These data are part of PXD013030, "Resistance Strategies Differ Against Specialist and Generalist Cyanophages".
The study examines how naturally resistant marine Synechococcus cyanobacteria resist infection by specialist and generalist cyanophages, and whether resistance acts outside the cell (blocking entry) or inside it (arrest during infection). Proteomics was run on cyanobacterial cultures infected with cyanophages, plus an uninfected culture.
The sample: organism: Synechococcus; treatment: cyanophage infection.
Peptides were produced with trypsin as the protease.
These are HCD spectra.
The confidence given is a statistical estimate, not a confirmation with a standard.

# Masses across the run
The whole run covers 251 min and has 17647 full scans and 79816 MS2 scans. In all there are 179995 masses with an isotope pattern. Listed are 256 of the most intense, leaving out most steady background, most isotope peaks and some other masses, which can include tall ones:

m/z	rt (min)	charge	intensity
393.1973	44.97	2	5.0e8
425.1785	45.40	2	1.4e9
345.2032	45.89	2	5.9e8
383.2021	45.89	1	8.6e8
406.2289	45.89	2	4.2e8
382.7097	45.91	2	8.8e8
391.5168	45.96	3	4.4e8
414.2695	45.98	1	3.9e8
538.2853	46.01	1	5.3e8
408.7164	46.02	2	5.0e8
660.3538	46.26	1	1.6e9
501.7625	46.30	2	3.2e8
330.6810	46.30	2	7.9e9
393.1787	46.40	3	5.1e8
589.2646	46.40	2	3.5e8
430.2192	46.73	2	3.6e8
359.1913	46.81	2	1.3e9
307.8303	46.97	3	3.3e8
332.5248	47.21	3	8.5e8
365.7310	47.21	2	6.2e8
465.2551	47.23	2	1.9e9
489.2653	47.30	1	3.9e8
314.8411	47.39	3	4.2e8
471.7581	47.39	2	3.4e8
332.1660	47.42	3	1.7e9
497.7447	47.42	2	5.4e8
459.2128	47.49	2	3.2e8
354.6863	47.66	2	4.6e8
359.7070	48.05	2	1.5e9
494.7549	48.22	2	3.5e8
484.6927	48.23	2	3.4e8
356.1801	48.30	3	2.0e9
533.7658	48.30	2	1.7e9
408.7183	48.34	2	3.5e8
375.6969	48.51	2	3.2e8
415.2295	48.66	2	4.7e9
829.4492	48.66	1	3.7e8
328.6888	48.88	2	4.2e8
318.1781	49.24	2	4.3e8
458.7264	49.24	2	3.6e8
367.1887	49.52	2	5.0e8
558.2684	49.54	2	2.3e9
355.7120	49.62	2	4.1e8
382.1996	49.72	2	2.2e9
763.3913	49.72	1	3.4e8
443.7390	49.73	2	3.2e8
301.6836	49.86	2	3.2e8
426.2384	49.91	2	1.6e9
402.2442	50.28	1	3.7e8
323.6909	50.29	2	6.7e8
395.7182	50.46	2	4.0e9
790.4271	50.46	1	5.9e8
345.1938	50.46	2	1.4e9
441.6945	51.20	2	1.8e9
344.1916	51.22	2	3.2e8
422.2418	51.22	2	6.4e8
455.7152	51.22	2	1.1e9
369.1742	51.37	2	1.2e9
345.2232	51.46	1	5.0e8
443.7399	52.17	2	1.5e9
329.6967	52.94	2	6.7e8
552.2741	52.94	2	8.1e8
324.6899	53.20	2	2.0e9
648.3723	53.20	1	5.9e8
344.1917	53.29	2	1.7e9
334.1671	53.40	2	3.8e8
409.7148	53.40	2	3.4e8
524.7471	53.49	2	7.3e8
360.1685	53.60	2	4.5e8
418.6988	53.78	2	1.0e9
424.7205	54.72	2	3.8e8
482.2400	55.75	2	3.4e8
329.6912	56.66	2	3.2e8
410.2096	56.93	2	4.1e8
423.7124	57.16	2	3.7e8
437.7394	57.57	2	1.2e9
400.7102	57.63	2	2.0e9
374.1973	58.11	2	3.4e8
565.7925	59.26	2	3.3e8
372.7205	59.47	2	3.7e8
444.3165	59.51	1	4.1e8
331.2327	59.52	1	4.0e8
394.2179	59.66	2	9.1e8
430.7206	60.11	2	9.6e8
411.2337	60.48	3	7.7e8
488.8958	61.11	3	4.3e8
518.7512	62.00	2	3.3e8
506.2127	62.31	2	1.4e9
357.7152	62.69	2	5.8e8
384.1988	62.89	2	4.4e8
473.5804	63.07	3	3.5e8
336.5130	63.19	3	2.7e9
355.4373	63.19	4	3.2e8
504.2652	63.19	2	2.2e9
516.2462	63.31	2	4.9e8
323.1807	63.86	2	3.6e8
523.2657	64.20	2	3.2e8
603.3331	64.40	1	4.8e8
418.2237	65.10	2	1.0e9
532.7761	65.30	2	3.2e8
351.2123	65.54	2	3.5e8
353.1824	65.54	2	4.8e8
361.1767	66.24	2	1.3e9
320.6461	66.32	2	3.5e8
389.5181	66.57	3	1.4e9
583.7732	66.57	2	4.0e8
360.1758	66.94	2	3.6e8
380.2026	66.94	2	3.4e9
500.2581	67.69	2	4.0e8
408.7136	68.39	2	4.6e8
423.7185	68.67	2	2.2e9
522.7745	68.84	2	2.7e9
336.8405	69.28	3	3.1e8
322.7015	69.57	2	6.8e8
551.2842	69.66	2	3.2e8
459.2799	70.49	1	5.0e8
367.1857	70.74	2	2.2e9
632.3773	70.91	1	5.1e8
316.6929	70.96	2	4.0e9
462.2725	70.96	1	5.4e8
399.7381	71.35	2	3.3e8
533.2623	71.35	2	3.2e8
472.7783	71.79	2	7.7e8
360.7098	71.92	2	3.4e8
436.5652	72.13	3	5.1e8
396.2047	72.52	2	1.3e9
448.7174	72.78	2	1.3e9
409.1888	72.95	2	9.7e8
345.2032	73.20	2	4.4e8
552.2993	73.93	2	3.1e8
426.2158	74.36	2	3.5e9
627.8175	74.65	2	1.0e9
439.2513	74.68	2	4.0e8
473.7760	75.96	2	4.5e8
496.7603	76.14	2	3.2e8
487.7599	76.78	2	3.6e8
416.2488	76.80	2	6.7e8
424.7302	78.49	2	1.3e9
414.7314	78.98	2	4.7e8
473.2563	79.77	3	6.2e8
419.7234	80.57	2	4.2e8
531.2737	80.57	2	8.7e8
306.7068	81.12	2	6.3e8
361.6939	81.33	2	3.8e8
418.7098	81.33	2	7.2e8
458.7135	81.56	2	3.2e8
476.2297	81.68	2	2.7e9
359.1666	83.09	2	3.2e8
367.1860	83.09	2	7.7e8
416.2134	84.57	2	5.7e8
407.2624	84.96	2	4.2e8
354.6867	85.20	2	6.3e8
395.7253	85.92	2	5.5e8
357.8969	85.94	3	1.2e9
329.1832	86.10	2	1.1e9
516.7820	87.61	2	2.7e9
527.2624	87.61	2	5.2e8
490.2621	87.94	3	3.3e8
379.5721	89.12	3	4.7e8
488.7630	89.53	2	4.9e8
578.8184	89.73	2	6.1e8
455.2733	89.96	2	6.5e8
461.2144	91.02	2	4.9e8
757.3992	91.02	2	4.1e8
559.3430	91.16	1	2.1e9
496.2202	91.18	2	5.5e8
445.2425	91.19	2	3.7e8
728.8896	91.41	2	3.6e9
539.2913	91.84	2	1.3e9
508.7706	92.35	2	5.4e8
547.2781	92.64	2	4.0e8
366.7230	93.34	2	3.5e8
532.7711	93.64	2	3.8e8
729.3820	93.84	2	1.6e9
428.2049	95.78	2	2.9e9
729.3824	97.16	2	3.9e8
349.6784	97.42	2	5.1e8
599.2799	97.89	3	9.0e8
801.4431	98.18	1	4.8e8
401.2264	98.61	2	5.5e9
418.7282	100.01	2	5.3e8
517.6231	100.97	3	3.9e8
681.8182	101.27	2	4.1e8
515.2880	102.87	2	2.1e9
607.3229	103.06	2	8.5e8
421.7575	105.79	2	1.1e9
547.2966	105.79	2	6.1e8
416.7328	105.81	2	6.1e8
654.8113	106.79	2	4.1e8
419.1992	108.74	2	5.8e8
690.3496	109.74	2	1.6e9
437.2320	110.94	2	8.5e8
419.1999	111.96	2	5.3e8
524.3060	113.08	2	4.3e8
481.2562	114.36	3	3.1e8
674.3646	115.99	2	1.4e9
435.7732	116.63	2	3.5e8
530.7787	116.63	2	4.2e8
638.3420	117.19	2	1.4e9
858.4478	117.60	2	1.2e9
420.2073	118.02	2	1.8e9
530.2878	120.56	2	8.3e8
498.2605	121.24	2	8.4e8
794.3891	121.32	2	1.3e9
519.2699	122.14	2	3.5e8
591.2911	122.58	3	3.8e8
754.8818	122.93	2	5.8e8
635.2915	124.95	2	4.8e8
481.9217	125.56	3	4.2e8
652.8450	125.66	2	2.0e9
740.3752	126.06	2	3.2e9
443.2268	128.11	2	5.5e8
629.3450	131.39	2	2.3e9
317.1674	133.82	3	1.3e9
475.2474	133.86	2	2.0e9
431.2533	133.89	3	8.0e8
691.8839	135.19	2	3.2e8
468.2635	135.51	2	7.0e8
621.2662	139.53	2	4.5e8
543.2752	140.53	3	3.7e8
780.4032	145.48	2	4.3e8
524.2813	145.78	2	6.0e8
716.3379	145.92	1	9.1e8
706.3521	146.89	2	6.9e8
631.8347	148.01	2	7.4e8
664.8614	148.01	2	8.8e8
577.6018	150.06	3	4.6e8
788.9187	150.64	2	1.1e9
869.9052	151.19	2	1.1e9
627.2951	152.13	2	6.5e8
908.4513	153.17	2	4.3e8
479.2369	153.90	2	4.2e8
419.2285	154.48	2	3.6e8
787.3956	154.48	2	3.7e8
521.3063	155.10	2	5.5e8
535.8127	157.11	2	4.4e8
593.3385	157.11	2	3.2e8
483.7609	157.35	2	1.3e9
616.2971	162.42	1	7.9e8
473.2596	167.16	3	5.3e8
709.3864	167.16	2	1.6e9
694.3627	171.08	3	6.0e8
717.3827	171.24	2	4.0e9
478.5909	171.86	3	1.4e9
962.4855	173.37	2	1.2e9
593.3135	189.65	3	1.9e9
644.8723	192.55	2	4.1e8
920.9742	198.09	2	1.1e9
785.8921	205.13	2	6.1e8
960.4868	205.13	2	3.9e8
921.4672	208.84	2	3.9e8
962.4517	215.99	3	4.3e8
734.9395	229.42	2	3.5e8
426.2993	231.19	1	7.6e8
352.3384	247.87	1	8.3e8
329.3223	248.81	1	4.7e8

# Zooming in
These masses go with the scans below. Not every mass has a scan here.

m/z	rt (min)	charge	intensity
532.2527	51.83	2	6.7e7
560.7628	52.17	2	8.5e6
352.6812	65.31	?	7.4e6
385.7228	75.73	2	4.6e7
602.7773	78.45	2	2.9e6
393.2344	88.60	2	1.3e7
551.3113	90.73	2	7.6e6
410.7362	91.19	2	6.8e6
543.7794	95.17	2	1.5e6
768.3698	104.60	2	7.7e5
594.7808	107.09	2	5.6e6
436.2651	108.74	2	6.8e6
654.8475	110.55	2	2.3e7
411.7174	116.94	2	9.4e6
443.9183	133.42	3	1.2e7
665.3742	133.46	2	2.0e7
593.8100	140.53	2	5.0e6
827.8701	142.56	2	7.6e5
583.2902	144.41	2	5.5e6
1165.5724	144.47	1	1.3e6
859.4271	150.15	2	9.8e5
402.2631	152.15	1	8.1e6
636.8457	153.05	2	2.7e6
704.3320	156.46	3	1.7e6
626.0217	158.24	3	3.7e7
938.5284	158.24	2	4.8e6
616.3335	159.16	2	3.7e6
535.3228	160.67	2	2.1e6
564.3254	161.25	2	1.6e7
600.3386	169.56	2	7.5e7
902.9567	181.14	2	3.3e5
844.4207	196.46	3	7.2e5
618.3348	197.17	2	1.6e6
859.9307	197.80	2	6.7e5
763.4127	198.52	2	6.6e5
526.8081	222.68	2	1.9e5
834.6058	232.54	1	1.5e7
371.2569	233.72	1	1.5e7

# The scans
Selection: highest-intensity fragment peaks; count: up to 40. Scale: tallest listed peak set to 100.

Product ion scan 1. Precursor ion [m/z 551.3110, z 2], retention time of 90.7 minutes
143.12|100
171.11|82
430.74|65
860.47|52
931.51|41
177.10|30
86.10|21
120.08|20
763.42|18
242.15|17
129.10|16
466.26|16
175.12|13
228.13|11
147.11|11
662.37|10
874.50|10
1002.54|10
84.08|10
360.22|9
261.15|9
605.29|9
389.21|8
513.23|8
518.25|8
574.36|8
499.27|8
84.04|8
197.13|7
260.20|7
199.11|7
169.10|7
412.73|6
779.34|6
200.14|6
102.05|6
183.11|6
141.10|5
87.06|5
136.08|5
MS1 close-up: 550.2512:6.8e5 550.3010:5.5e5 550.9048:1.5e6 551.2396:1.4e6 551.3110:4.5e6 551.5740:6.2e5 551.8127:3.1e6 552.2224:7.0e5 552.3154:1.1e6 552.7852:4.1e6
Fragment ions:
147.11  y1 +K
260.20  y2 +L
662.37  y6
763.42  y7 +T
860.47  y8 +P
430.74  y8++
931.51  y9 +A
466.26  y9++
1002.54  y10 +A
171.11  b2 +VA
242.15  b3 +A
129.10  y1-H2O
143.12  a2
141.10  internal AP-CO
169.10  internal AP
199.11  internal PT
84.04  immonium E-H2O
84.08  immonium K-NH3
86.10  immonium L/I
102.05  immonium E
Ranking:
1. VAAPTTATELK	0.99

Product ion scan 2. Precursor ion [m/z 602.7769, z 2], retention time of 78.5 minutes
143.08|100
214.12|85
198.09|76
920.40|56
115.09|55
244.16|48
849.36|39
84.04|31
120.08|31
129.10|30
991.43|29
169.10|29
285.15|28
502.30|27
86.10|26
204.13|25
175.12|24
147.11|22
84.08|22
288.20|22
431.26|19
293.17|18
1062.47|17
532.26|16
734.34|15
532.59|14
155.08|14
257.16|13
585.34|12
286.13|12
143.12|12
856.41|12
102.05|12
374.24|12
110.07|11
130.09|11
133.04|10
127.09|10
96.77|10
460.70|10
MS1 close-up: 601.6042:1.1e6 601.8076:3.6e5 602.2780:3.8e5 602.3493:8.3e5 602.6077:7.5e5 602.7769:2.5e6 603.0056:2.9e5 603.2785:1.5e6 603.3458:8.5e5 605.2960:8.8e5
Fragment ions:
147.11  y1 +K
244.16  y2 +P
734.34  y6
849.36  y7 +D
920.40  y8 +A
460.70  y8++
991.43  y9 +A
1062.47  y10 +A
143.08  b2 +AA
214.12  b3 +A
285.15  b4 +A
129.10  y1-H2O
130.09  y1-NH3
115.09  a2
257.16  a4
84.08  immonium K-NH3
86.10  immonium L/I
Ranking:
1. AAAAADDM[Oxidation]DLPK	0.99

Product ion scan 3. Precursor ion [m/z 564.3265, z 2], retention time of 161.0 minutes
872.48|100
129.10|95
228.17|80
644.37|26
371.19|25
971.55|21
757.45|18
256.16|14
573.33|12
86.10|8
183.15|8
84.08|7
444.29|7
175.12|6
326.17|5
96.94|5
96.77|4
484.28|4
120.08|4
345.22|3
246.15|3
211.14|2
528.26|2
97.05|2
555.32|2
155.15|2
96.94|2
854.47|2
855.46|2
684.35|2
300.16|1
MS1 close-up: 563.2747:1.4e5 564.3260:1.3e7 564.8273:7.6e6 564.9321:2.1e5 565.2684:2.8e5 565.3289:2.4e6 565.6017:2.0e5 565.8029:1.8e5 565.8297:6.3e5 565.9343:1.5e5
Fragment ions:
175.12  y1 +R
246.15  y2 +A
345.22  y3 +V
444.29  y4 +V
573.33  y5 +E
644.37  y6 +A
757.45  y7 +L
872.48  y8 +D
971.55  y9 +V
256.16  b2 +[Carbamidomethyl]-VV
371.19  b3 +D
484.28  b4 +L
555.32  b5 +A
684.35  b6 +E
854.47  y8-H2O
855.46  y8-NH3
129.10  a1
228.17  a2
300.16  internal DLA
86.10  immonium L/I
Ranking:
1. [Carbamidomethyl]-VVDLAEVVAR	0.75

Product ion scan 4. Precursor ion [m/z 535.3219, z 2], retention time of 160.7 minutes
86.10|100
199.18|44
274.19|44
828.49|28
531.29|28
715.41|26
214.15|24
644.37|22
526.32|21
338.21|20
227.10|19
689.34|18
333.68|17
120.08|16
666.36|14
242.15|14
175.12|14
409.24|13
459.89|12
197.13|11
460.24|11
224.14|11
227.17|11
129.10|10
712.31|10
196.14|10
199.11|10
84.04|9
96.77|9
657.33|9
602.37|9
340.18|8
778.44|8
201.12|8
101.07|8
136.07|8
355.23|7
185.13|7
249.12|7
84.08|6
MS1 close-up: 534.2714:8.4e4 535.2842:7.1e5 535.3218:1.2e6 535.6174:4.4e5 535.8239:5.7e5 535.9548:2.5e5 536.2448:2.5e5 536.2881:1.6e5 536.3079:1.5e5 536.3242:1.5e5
Fragment ions:
175.12  y1 +R
274.19  y2 +V
531.29  y5 +AAD
644.37  y6 +L
715.41  y7 +A
828.49  y8 +L
242.15  b2 +QL
355.23  b3 +L
224.14  b2-H2O
338.21  b3-NH3
409.24  b4-NH3
778.44  b8-H2O
101.07  a1
214.15  a2
526.32  precursor-H2O++
185.13  internal LA
199.18  internal LL-CO
227.17  internal LL
84.04  immonium Q-NH3
86.10  immonium L/I
Ranking:
1. QLLALAADVR	0.99

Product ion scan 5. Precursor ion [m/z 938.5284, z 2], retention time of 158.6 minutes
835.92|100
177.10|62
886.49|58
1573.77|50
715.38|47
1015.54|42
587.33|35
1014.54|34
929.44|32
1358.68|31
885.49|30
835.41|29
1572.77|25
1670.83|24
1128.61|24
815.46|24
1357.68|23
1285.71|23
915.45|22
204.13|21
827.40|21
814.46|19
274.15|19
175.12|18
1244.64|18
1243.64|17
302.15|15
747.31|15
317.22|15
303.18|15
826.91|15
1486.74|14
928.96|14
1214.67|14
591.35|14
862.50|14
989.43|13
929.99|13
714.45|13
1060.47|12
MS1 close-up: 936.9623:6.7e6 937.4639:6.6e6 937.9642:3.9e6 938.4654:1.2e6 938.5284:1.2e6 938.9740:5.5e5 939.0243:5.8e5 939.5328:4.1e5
Fragment ions:
204.13  y2 +GK
317.22  y3 +I
714.45  y7
886.49  y9 +GN[Deamidated]
1214.67  y12 +TVQ
1285.71  y13 +A
591.35  b5
862.50  b8 +ATV
Ranking:
1. KLSYVATVQGN[Deamidated]GNLLIGK	0.85

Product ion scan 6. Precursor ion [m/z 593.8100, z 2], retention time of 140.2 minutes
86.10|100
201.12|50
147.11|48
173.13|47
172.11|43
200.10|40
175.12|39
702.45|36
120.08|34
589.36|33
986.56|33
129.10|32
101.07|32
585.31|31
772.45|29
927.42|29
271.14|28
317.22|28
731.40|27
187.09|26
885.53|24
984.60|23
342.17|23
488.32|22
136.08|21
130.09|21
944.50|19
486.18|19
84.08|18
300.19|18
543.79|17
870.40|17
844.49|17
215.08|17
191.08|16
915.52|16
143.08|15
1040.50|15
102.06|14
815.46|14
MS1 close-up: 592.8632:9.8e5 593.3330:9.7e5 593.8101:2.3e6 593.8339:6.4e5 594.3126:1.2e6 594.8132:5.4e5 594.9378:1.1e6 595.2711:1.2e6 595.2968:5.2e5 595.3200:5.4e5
Fragment ions: no assignments
Ranking: no peptide assigned

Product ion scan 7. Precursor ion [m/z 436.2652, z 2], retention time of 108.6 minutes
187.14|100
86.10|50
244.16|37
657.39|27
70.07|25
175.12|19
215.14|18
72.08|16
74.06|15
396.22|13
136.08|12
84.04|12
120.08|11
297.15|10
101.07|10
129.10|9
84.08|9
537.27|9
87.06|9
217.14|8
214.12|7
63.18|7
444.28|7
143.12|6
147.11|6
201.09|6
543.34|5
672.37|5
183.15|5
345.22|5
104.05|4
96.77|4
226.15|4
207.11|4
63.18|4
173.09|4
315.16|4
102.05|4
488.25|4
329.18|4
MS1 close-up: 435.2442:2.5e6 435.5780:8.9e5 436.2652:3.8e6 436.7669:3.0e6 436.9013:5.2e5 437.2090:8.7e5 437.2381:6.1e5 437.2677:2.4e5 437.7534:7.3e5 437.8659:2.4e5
Fragment ions:
147.11  y1 +K
244.16  y2 +P
444.28  y4 +TV
543.34  y5 +V
657.39  y6 +N
215.14  b2 +TL
329.18  b3 +N
129.10  y1-H2O
226.15  y2-H2O
74.06  a1
187.14  a2
214.12  internal NV
297.15  internal NVT-H2O
315.16  internal NVT
70.07  immonium P
72.08  immonium V
84.08  immonium K-NH3
86.10  immonium L/I
87.06  immonium N
Ranking:
1. TLNVTVPK	0.99

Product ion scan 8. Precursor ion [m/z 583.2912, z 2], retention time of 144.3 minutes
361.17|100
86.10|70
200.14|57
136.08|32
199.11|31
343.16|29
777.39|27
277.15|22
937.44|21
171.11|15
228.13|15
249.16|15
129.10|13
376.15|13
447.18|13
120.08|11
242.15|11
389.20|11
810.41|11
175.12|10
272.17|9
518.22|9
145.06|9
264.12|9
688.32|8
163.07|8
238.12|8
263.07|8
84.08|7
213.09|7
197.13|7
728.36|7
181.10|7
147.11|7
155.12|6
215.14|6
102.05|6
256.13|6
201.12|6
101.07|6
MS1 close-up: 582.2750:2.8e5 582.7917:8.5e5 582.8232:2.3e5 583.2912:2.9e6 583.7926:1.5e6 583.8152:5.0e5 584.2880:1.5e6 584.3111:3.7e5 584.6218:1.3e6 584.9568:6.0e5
Fragment ions:
163.07  y2 +GS
264.12  y3 +T
361.17  y4 +P
145.06  y2-H2O
343.16  y4-H2O
213.09  b2-H2O
376.15  b3-H2O
447.18  b4-H2O
518.22  b5-H2O
688.32  b7-H2O
102.05  a1
171.11  internal LG
181.10  internal PT-H2O
197.13  internal VP
199.11  internal PT
238.12  internal PTG-H2O
242.15  internal ALG
256.13  internal PTG
86.10  immonium L/I
136.08  immonium Y
Ranking:
1. ETYAALGVPTGS	0.85

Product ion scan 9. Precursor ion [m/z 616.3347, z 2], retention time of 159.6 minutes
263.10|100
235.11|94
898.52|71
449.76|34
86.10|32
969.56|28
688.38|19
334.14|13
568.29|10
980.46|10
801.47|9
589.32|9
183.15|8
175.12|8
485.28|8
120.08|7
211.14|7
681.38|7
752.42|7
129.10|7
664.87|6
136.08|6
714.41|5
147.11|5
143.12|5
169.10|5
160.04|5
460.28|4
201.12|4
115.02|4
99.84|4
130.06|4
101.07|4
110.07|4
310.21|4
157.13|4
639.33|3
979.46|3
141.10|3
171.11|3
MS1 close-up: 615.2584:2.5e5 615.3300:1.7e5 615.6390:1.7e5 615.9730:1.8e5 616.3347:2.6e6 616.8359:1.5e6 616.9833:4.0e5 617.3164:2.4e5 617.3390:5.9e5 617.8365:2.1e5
Fragment ions:
147.11  y1 +K
460.28  y4 +EIA
589.32  y5 +E
688.38  y6 +V
801.47  y7 +I
898.52  y8 +P
449.76  y8++
969.56  y9 +A
485.28  y9++
263.10  b2 +M[Dioxidation]V
334.14  b3 +A
129.10  y1-H2O
201.12  y2-NH3
235.11  a2
141.10  internal AP-CO
143.12  internal VA-CO
169.10  internal AP
171.11  internal VA
183.15  internal PI-CO
211.14  internal PI
310.21  internal PIV
568.29  internal PIVEE
681.38  internal PIVEEI
86.10  immonium L/I
Ranking:
1. M[Dioxidation]VAPIVEEIAK	0.85

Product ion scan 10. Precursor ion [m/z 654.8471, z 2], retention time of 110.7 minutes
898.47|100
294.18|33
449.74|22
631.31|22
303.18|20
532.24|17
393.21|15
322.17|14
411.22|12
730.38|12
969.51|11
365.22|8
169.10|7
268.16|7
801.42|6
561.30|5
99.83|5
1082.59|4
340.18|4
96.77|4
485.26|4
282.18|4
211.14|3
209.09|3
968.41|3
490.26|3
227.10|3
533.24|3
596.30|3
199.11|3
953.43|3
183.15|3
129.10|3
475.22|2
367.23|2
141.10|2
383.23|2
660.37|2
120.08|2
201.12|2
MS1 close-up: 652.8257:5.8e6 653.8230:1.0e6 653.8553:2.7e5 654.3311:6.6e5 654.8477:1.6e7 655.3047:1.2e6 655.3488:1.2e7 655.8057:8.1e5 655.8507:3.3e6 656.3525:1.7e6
Fragment ions:
303.18  y2 +QR
475.22  y4 +GD
532.24  y5 +G
631.31  y6 +V
730.38  y7 +V
801.42  y8 +A
898.47  y9 +P
449.74  y9++
969.51  y10 +A
485.26  y10++
1082.59  y11 +L
227.10  b2 +EP
340.18  b3 +L
411.22  b4 +A
209.09  b2-H2O
322.17  b3-H2O
393.21  b4-H2O
490.26  b5-H2O
561.30  b6-H2O
660.37  b7-H2O
199.11  a2
383.23  a4
141.10  internal AP-CO
169.10  internal AP
183.15  internal PL-CO
211.14  internal PL
268.16  internal PAV
282.18  internal PLA
367.23  internal PAVV
Ranking:
1. EPLAPAVVGGDQR	0.99

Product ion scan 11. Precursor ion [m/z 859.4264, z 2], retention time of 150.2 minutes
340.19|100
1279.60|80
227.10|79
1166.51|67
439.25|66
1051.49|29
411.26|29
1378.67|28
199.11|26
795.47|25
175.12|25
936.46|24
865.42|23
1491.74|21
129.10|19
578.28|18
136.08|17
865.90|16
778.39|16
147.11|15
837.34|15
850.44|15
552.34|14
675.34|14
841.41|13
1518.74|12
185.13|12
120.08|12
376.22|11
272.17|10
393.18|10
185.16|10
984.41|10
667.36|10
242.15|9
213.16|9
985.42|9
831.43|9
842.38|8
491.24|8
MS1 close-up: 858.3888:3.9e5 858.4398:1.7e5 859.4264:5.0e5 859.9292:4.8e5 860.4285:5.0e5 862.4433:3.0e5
Fragment ions:
147.11  y1 +K
376.22  y3 +TQ
491.24  y4 +D
578.28  y5 +S
778.39  y7 +SL
865.42  y8 +S
936.46  y9 +A
1051.49  y10 +D
1166.51  y11 +D
1279.60  y12 +I
1378.67  y13 +V
1491.74  y14 +L
227.10  b2 +PE
340.19  b3 +L
439.25  b4 +V
552.34  b5 +I
667.36  b6 +D
129.10  y1-H2O
199.11  a2
411.26  a4
185.16  internal LV-CO
213.16  internal LV
Ranking:
1. PELVIDDASSLSDTQK	0.99

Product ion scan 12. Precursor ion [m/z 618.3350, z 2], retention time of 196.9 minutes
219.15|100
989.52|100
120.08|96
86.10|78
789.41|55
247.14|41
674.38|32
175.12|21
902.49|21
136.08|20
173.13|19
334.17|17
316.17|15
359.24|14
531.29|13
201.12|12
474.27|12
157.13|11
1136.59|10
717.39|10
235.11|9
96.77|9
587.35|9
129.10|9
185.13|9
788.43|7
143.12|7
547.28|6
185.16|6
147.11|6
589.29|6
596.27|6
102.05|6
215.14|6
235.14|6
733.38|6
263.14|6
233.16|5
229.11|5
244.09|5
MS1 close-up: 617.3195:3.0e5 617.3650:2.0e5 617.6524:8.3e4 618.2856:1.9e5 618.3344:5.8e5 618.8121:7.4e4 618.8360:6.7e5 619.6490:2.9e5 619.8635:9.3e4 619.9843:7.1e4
Fragment ions:
175.12  y1 +R
359.24  y3 +LA
474.27  y4 +D
587.35  y5 +L
674.38  y6 +S
789.41  y7 +D
902.49  y8 +L
989.52  y9 +S
1136.59  y10 +F
247.14  b2 +VF
334.17  b3 +S
316.17  b3-H2O
219.15  a2
157.13  internal LA-CO
173.13  internal SL-CO
185.13  internal LA
201.12  internal SL
229.11  internal LD
235.11  internal FS
86.10  immonium L/I
120.08  immonium F
Ranking:
1. VFSLDSLDLAR	0.99

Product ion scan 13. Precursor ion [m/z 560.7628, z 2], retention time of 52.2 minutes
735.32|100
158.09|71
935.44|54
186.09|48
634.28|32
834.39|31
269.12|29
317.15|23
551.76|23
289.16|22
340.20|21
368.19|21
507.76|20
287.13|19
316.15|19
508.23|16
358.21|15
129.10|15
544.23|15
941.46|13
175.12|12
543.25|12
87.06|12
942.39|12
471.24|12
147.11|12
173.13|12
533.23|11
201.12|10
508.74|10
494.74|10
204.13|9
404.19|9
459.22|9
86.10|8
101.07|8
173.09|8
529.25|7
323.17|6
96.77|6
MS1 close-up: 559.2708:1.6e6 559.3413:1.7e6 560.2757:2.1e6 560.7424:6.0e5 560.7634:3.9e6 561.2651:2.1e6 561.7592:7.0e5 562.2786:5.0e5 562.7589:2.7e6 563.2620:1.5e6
Fragment ions:
175.12  y1 +R
289.16  y3 +GG
404.19  y4 +D
533.23  y5 +E
634.28  y6 +T
735.32  y7 +T
834.39  y8 +V
935.44  y9 +T
186.09  b2 +[Carbamidomethyl]-GA
287.13  b3 +T
459.22  y9-H2O++
494.74  y10-H2O++
269.12  b3-H2O
368.19  b4-H2O
87.06  a1
158.09  a2
551.76  precursor-H2O++
173.09  internal AT
173.13  internal TV-CO
201.12  internal TV
Ranking:
1. [Carbamidomethyl]-GATVTTEDGGR	0.70

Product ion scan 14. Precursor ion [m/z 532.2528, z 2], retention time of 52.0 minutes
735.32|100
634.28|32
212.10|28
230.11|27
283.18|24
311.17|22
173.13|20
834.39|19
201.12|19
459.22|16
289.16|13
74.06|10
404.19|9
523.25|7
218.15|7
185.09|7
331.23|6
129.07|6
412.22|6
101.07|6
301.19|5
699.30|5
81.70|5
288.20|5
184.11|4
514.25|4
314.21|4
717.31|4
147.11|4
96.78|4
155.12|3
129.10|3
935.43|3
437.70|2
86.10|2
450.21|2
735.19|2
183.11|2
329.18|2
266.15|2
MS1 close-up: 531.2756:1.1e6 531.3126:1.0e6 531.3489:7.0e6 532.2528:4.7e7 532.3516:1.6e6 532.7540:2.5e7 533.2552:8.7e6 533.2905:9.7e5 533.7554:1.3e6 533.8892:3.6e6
Fragment ions:
289.16  y3 +GGR
404.19  y4 +D
634.28  y6 +TE
735.32  y7 +T
834.39  y8 +V
935.43  y9 +T
129.07  b2 +GA
230.11  b3 +T
329.18  b4 +V
717.31  y7-H2O
459.22  y9-H2O++
212.10  b3-H2O
311.17  b4-H2O
412.22  b5-H2O
101.07  a2
301.19  a4
523.25  precursor-H2O++
173.13  internal TV-CO
183.11  internal TV-H2O
201.12  internal TV
74.06  immonium T
Ranking:
1. GATVTTEDGGR	0.99

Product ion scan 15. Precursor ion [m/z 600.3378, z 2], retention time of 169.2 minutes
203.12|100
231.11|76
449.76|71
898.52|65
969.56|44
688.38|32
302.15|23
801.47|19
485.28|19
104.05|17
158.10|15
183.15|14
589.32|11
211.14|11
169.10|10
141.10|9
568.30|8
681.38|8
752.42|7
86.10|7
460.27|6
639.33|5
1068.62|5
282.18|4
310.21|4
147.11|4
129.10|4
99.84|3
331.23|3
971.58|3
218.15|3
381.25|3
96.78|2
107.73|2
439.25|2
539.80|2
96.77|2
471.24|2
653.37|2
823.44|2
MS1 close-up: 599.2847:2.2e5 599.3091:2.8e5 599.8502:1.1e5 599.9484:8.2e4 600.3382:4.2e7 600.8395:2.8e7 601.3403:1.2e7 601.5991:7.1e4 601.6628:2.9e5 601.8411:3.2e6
Relative to scan 9, the neutral mass is about 31.99 Da lighter. Shared peaks include scan 9's y4, y5, y6, y7, y8, y8++, y9 and y9++. Moved by the same mass: that scan's b2 to 231.11, b3 to 302.15.
Fragment ions:
147.11  y1 +K
218.15  y2 +A
331.23  y3 +I
460.27  y4 +E
589.32  y5 +E
688.38  y6 +V
801.47  y7 +I
898.52  y8 +P
449.76  y8++
969.56  y9 +A
485.28  y9++
1068.62  y10 +V
231.11  b2 +MV
302.15  b3 +A
129.10  y1-H2O
203.12  a2
141.10  internal AP-CO
169.10  internal AP
183.15  internal PI-CO
211.14  internal PI
282.18  internal API
310.21  internal PIV
381.25  internal VAPI
439.25  internal PIVE
471.24  internal IVEE
568.30  internal PIVEE
681.38  internal PIVEEI
86.10  immonium L/I
104.05  immonium M
Ranking:
1. MVAPIVEEIAK	0.99

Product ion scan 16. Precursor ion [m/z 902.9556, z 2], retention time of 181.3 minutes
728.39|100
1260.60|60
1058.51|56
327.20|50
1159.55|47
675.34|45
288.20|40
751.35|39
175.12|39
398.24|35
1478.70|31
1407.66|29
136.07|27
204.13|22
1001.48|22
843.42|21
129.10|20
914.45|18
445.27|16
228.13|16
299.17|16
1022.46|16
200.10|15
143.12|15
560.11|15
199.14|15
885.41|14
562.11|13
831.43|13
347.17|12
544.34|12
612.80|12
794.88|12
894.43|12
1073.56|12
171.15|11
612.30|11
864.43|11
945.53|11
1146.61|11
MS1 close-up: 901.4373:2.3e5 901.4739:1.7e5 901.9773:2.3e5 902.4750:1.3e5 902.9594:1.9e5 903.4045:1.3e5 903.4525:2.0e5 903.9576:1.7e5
Fragment ions:
175.12  y1 +R
288.20  y2 +L
728.39  y6
843.42  y7 +D
914.45  y8 +A
1001.48  y9 +S
1058.51  y10 +G
1159.55  y11 +T
1260.60  y12 +T
1407.66  y13 +F
1478.70  y14 +A
199.14  b2 +VV
327.20  b3 +Q
398.24  b4 +A
794.88  y15-H2O++
171.15  a2
200.10  internal QA
228.13  internal VQ
299.17  internal VQA
347.17  internal QAF
Ranking:
1. VVQAFTTGSADPLDDLR	0.99

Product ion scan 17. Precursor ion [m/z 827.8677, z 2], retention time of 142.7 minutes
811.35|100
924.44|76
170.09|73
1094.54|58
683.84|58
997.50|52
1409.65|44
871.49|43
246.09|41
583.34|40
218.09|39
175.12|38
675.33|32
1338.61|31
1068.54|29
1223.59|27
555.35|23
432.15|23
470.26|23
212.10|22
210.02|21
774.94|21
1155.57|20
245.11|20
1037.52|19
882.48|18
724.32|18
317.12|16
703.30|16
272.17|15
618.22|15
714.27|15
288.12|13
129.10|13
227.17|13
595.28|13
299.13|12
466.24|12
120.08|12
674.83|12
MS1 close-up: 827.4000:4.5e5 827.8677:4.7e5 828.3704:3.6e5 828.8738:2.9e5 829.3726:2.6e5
Fragment ions:
175.12  y1 +R
466.24  y3 +QY
595.28  y4 +E
724.32  y5 +E
811.35  y6 +S
924.44  y7 +I
1037.52  y8 +L
1094.54  y9 +G
1223.59  y10 +E
1338.61  y11 +D
1409.65  y12 +A
246.09  b2 +[Carbamidomethyl]-GM
317.12  b3 +A
432.15  b4 +D
618.22  b6 +EG
218.09  a2
227.17  internal LI
Ranking:
1. [Carbamidomethyl]-GMADEGLISEEQYR	0.45
2. GM[Carbamidomethyl]ADEGLISEEQYR	0.25
The peaks do not settle the modification site.

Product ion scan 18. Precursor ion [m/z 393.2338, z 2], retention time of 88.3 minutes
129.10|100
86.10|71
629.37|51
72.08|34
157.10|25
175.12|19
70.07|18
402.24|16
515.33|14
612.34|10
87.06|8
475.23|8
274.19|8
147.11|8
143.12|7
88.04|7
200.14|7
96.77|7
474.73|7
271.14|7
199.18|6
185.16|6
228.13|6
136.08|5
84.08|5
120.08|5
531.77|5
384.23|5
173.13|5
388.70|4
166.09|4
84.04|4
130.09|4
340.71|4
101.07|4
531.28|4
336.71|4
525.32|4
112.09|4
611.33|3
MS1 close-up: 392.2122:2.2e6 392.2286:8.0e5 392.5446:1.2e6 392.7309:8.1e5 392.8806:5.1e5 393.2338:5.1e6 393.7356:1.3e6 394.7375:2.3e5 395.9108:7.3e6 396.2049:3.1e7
Fragment ions:
175.12  y1 +R
274.19  y2 +V
402.24  y3 +Q
515.33  y4 +L
629.37  y5 +N
157.10  b2 +GV
271.14  b3 +N
612.34  y5-NH3
129.10  a2
200.14  internal NL-CO
228.13  internal NL
72.08  immonium V
84.04  immonium Q-NH3
86.10  immonium L/I
87.06  immonium N
101.07  immonium Q
112.09  immonium R-NH3
Ranking:
1. GVNLQVR	0.99

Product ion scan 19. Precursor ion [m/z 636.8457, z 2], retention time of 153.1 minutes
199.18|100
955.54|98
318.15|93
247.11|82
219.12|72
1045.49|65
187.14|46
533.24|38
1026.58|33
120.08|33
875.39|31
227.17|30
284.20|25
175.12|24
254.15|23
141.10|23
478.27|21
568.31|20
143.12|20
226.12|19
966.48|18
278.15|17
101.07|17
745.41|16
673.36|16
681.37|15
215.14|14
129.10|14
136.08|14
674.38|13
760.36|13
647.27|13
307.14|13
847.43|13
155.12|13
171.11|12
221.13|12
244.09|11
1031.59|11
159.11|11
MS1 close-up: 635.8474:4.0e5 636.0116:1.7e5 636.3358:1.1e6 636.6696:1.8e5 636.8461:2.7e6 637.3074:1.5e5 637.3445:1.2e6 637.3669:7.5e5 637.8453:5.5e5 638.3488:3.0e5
Fragment ions:
745.41  y6
955.54  y8 +PI
478.27  y8++
1026.58  y9 +A
247.11  b2 +M[Oxidation]V
318.15  b3 +A
129.10  y1-H2O
254.15  b3-CH4SO
219.12  a2
Ranking:
1. M[Oxidation]VAPIVEE[Carbamidomethyl]IAK	0.20
2. M[Oxidation]VAPIVE[Carbamidomethyl]EIAK	0.20
The peaks do not settle the modification site.

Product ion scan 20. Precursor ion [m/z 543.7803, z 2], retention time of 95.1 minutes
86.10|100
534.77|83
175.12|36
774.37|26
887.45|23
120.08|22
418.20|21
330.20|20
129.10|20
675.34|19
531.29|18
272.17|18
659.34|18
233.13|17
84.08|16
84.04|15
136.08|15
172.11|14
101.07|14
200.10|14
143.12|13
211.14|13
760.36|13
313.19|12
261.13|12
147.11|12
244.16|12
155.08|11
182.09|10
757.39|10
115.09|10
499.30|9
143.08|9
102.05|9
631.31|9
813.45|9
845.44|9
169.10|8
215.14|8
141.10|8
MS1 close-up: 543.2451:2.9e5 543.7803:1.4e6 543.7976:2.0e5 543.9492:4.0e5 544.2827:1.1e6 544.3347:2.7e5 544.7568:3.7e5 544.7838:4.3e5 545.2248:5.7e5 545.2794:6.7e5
Fragment ions:
175.12  y1 +R
418.20  y3 +QD
531.29  y4 +L
659.34  y5 +Q
774.37  y6 +D
887.45  y7 +L
200.10  b2 +QA
313.19  b3 +L
182.09  b2-H2O
101.07  a1
172.11  a2
534.77  precursor-H2O++
84.04  immonium Q-NH3
86.10  immonium L/I
Ranking:
1. QALDQLQDR	0.99

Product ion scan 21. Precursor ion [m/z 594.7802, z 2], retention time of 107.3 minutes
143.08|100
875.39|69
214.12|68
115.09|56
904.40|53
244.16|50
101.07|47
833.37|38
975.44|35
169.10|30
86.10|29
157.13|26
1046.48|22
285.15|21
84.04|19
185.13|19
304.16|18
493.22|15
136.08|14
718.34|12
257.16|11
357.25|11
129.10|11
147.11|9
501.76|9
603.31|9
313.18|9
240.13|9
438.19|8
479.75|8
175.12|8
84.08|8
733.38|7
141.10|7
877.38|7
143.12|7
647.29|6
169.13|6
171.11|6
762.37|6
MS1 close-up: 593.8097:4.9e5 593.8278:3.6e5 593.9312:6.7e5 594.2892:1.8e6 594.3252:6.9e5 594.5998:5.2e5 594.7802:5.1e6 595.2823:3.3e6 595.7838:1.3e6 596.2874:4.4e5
Compared with scan 2, this peptide measures about 15.99 Da lighter. Shared peaks include scan 2's b2, b3, b4, y1 and y2. Shifted by that mass: scan 2's y6 to 718.34, y7 to 833.37, y8 to 904.40, y9 to 975.44, y10 to 1046.48.
Fragment ions:
147.11  y1 +K
244.16  y2 +P
357.25  y3 +L
603.31  y5 +MD
718.34  y6 +D
833.37  y7 +D
904.40  y8 +A
975.44  y9 +A
1046.48  y10 +A
143.08  b2 +AA
214.12  b3 +A
285.15  b4 +A
129.10  y1-H2O
115.09  a2
257.16  a4
84.08  immonium K-NH3
86.10  immonium L/I
Ranking:
1. AAAAADDMDLPK	0.99

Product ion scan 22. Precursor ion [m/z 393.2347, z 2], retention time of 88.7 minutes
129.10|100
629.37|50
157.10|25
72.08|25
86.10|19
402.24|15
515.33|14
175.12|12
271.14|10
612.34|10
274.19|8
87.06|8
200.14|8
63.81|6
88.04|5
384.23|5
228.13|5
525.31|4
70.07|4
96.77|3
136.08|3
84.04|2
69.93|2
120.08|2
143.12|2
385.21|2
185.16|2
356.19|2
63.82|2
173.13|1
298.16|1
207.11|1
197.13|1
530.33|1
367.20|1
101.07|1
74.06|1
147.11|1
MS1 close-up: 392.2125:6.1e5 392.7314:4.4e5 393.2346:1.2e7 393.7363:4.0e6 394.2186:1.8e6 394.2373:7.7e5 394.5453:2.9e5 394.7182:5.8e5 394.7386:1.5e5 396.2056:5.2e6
The same precursor as scan 18 and at about the same time. Shared peaks include that scan's b2, b3, y1, y2, y3, y4 and y5.
Fragment ions:
175.12  y1 +R
274.19  y2 +V
402.24  y3 +Q
515.33  y4 +L
629.37  y5 +N
157.10  b2 +GV
271.14  b3 +N
384.23  b4 +L
385.21  y3-NH3
612.34  y5-NH3
129.10  a2
200.14  internal NL-CO
228.13  internal NL
356.19  internal NLQ
72.08  immonium V
84.04  immonium Q-NH3
86.10  immonium L/I
87.06  immonium N
101.07  immonium Q
Ranking:
1. GVNLQVR	0.99

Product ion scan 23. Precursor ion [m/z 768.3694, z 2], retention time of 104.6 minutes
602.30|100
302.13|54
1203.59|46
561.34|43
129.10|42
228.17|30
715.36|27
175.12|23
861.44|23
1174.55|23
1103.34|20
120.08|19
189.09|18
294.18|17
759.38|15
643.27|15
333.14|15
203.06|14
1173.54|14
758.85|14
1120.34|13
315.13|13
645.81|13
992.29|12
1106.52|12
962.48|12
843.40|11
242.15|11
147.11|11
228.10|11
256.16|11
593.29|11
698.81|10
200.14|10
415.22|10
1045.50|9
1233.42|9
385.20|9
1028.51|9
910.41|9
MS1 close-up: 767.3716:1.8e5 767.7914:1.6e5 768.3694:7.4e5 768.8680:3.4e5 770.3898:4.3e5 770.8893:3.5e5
Fragment ions:
147.11  y1 +K
294.18  y2 +F
561.34  y5 +PAV
861.44  y9
962.48  y10 +T
1203.59  y13 +PGS
602.30  y13++
645.81  y14++ +S
189.09  b2 +TS
333.14  b4 +GS
129.10  y1-H2O
593.29  y13-H2O++
228.10  b3-H2O
315.13  b4-H2O
120.08  immonium F
Ranking:
1. TSGSPGSTGGADPAVFK	0.99

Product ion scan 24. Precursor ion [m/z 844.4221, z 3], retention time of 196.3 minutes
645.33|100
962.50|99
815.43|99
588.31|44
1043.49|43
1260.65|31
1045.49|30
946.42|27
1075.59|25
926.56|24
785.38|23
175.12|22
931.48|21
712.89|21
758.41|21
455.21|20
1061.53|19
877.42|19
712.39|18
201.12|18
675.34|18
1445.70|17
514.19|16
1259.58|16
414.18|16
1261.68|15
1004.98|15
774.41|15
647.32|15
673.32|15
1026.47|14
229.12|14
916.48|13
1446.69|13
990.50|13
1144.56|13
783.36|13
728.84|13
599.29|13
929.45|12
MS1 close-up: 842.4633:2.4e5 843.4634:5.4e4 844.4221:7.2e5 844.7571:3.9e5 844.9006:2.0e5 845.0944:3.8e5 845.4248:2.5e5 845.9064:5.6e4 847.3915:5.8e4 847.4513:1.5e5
Fragment ions:
175.12  y1 +R
588.31  y5
645.33  y6 +G
758.41  y7 +L
815.43  y8 +G
962.50  y9 +F
1075.59  y10 +L
1260.65  y12 +GQ
229.12  b2 +ID
929.45  b8
1043.49  b9 +N
728.84  b13++
785.38  b14++ +L
1026.47  b9-NH3
201.12  a2
414.18  internal PMGQ
Ranking:
1. IDTEKDINNPMGQLFGLGPSTQR	0.99

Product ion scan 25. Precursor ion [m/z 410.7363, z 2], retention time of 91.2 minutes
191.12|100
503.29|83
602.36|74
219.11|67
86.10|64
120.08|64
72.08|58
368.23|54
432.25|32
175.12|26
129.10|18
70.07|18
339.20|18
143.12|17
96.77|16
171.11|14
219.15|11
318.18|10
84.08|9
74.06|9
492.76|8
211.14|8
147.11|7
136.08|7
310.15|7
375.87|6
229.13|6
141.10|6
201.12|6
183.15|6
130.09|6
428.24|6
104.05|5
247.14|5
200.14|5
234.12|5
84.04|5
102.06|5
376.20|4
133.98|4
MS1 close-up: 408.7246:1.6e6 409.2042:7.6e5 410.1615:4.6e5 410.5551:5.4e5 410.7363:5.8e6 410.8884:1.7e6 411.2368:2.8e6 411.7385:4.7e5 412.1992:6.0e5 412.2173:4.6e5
Fragment ions:
175.12  y1 +R
432.25  y4 +SVA
503.29  y5 +A
602.36  y6 +V
219.11  b2 +AF
318.18  b3 +V
229.13  y2-NH3
191.12  a2
143.12  internal VA-CO
171.11  internal VA
247.14  internal FV
72.08  immonium V
120.08  immonium F
Ranking:
1. AFVASVAR	0.99

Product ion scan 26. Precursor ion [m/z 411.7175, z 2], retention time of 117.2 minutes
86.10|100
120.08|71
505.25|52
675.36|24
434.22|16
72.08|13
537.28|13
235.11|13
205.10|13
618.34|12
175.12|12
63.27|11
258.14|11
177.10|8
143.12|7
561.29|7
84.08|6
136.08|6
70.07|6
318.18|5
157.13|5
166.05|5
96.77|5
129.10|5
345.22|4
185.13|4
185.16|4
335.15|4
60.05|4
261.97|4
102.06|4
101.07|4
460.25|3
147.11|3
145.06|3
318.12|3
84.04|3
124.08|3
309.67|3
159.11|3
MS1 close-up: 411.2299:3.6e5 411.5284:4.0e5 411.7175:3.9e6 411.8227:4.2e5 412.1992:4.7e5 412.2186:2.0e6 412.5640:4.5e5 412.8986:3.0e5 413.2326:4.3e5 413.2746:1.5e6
Fragment ions:
175.12  y1 +R
335.15  y2 +C[Carbamidomethyl]
434.22  y3 +V
505.25  y4 +A
618.34  y5 +I
309.67  y5++
675.36  y6 +G
205.10  b2 +FG
318.18  b3 +I
318.12  y2-NH3
177.10  a2
157.13  internal IA-CO
185.13  internal IA
72.08  immonium V
86.10  immonium L/I
120.08  immonium F
Ranking:
1. FGIAVC[Carbamidomethyl]R	0.99

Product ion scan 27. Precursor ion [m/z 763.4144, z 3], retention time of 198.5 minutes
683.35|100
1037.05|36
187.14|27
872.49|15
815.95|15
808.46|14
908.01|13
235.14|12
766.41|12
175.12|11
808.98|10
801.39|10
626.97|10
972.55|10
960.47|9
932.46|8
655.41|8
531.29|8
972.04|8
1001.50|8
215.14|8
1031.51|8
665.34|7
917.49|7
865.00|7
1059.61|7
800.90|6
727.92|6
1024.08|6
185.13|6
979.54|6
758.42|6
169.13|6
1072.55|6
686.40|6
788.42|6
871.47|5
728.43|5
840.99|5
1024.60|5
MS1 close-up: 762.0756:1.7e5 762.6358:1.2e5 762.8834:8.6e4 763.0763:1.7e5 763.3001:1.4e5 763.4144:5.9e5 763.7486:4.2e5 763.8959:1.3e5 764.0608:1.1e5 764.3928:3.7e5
Fragment ions:
175.12  y1 +R
766.41  y13++
815.95  y14++ +V
872.49  y15++ +L
908.01  y16++ +A
972.04  y17++ +Q
185.13  b2 +LA
Ranking:
1. LAC[Carbamidomethyl]QALVETSVM[Oxidation]VLTRPQVR at M+1	0.85

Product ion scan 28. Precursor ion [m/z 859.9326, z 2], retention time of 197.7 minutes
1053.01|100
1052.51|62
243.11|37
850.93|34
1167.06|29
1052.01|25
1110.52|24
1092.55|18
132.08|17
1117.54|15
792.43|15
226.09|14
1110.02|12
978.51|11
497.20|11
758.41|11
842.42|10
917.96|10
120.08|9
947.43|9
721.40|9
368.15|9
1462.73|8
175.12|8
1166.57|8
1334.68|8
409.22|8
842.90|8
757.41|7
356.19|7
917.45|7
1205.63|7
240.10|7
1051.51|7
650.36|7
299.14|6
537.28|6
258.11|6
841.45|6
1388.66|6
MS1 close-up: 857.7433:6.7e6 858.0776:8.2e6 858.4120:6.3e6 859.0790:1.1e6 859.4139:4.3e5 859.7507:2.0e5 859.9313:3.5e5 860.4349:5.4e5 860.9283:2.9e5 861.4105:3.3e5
Fragment ions:
409.22  y3 +SFR
537.28  y4 +Q
650.36  y5 +L
721.40  y6 +A
792.43  y7 +A
978.51  y8 +W
1092.55  y9 +N
1205.63  y10 +L
1334.68  y11 +E
1462.73  y12 +Q
240.10  b2-NH3
368.15  b3-NH3
497.20  b4-NH3
850.93  precursor-H2O++
120.08  immonium F
Ranking:
1. QQQELNWAALQSFR	0.99

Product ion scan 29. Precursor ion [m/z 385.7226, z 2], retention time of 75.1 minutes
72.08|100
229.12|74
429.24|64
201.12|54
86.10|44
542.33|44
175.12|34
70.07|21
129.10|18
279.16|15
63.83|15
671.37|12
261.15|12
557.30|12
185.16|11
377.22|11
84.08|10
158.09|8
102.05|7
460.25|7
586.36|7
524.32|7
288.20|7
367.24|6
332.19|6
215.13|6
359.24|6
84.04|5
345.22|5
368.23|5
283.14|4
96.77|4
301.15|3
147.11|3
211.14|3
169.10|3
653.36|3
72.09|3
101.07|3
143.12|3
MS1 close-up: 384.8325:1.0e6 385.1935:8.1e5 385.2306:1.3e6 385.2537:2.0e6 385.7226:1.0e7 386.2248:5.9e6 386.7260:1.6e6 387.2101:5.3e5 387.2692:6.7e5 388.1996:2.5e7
Fragment ions:
147.11  y1 +K
261.15  y3 +GG
332.19  y4 +A
429.24  y5 +P
215.13  y5++
542.33  y6 +L
671.37  y7 +E
229.12  b2 +VE
129.10  y1-H2O
653.36  y7-H2O
201.12  a2
169.10  internal PA
211.14  internal LP
283.14  internal PAGG
70.07  immonium P
72.08  immonium V
84.04  immonium E-H2O
84.08  immonium K-NH3
86.10  immonium L/I
102.05  immonium E
Ranking:
1. VELPAGGK	0.99

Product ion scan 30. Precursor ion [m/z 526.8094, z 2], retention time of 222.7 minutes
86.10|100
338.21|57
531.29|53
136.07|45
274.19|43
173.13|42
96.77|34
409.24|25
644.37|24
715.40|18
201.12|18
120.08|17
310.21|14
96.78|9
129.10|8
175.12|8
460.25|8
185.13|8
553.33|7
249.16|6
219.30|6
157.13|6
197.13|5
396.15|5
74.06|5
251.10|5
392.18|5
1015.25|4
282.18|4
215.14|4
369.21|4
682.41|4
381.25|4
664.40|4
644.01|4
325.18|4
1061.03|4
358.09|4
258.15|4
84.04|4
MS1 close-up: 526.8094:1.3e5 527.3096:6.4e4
Relative to scan 4, this peptide measures about 17.03 Da lighter. The peaks in common include that scan's y1, y2, y5, y6 and y7. Shifted by that mass: that scan's b3 to 338.21.
Fragment ions:
175.12  y1 +R
274.19  y2 +V
460.25  y4 +AD
531.29  y5 +A
644.37  y6 +L
715.40  y7 +A
338.21  b3 +[Gln->pyro-Glu]-QLL
409.24  b4 +A
664.40  b7 +LAA
84.04  a1
197.13  a2
310.21  a3
381.25  a4
157.13  internal LA-CO
185.13  internal LA
86.10  immonium L/I
Ranking:
1. [Gln->pyro-Glu]-QLLALAADVR	0.99

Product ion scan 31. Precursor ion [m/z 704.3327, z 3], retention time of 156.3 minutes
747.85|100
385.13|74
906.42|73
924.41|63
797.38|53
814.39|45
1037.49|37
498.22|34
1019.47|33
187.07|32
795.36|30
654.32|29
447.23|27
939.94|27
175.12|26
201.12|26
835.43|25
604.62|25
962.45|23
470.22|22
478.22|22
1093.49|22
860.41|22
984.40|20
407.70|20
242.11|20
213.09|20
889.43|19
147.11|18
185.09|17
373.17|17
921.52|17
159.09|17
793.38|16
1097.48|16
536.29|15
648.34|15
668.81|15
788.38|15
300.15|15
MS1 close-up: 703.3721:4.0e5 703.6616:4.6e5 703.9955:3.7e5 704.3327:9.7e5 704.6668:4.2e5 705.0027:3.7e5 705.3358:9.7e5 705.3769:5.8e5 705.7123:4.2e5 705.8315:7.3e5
Fragment ions:
147.11  y1 +K
814.39  y8
407.70  y8++
793.38  y14++
906.42  y16++ +PE
604.62  y16+++
187.07  b2 +GE
300.15  b3 +L
373.17  y3-H2O
470.22  y4-H2O
159.09  immonium W
Ranking:
1. GELPEGWDK[Carbamidomethyl]DLPTAGPDEK	0.25
2. GELPEGWDKD[Carbamidomethyl]LPTAGPDEK	0.05
3. GELPEGWD[Carbamidomethyl]KDLPTAGPDEK	0.05
The peaks do not settle the modification site.

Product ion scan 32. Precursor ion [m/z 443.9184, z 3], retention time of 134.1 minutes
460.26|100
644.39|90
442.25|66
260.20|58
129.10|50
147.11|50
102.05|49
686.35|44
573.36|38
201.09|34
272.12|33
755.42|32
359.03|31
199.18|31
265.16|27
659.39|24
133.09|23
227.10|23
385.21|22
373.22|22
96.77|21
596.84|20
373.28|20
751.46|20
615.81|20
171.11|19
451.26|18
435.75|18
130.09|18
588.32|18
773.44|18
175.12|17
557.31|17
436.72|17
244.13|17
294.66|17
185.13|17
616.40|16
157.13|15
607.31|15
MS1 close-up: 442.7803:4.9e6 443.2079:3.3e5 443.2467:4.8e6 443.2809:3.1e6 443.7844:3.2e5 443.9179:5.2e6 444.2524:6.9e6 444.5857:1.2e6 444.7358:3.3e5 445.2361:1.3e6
Fragment ions:
147.11  y1 +K
260.20  y2 +L
373.28  y3 +I
573.36  y5 +EA
644.39  y6 +A
773.44  y7 +E
435.75  y8++ +P
373.22  b3 +KLM
460.26  b4 +S
557.31  b5 +P
686.35  b6 +E
129.10  y1-H2O
130.09  y1-NH3
755.42  y7-H2O
442.25  b4-H2O
157.13  internal AI-CO
185.13  internal AI
201.09  internal EA
227.10  internal PE
272.12  internal AEA
385.21  internal AEAI
102.05  immonium E
Ranking:
1. KLMSPEAEAILK	0.99

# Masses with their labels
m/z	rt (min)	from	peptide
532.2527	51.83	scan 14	GATVTTEDGGR
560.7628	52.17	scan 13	[Carbamidomethyl]-GATVTTEDGGR (uncertain)
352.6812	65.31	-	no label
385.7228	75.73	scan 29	VELPAGGK
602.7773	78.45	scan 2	AAAAADDM[Oxidation]DLPK
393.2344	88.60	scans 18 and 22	GVNLQVR
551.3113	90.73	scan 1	VAAPTTATELK
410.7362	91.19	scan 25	AFVASVAR
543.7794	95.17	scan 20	QALDQLQDR
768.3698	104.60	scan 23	TSGSPGSTGGADPAVFK
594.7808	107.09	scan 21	AAAAADDMDLPK
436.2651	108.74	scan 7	TLNVTVPK
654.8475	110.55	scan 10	EPLAPAVVGGDQR
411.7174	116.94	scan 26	FGIAVC[Carbamidomethyl]R
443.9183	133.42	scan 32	KLMSPEAEAILK
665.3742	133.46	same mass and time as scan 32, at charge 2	KLMSPEAEAILK
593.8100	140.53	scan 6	no label
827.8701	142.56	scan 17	[Carbamidomethyl]-GMADEGLISEEQYR (only a guess)
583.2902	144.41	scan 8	ETYAALGVPTGS
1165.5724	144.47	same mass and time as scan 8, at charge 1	ETYAALGVPTGS
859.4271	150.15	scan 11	PELVIDDASSLSDTQK
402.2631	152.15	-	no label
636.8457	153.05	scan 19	M[Oxidation]VAPIVEE[Carbamidomethyl]IAK (only a guess)
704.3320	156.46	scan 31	GELPEGWDK[Carbamidomethyl]DLPTAGPDEK (only a guess)
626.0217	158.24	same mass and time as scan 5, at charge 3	KLSYVATVQGN[Deamidated]GNLLIGK
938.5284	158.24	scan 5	KLSYVATVQGN[Deamidated]GNLLIGK
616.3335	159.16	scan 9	M[Dioxidation]VAPIVEEIAK
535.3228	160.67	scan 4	QLLALAADVR
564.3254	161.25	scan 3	[Carbamidomethyl]-VVDLAEVVAR (uncertain)
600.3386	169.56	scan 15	MVAPIVEEIAK
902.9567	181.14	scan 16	VVQAFTTGSADPLDDLR
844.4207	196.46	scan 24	IDTEKDINNPMGQLFGLGPSTQR
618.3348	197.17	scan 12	VFSLDSLDLAR
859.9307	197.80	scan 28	QQQELNWAALQSFR
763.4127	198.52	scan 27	LAC[Carbamidomethyl]QALVETSVM[Oxidation]VLTRPQVR at M+1
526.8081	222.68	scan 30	[Gln->pyro-Glu]-QLLALAADVR
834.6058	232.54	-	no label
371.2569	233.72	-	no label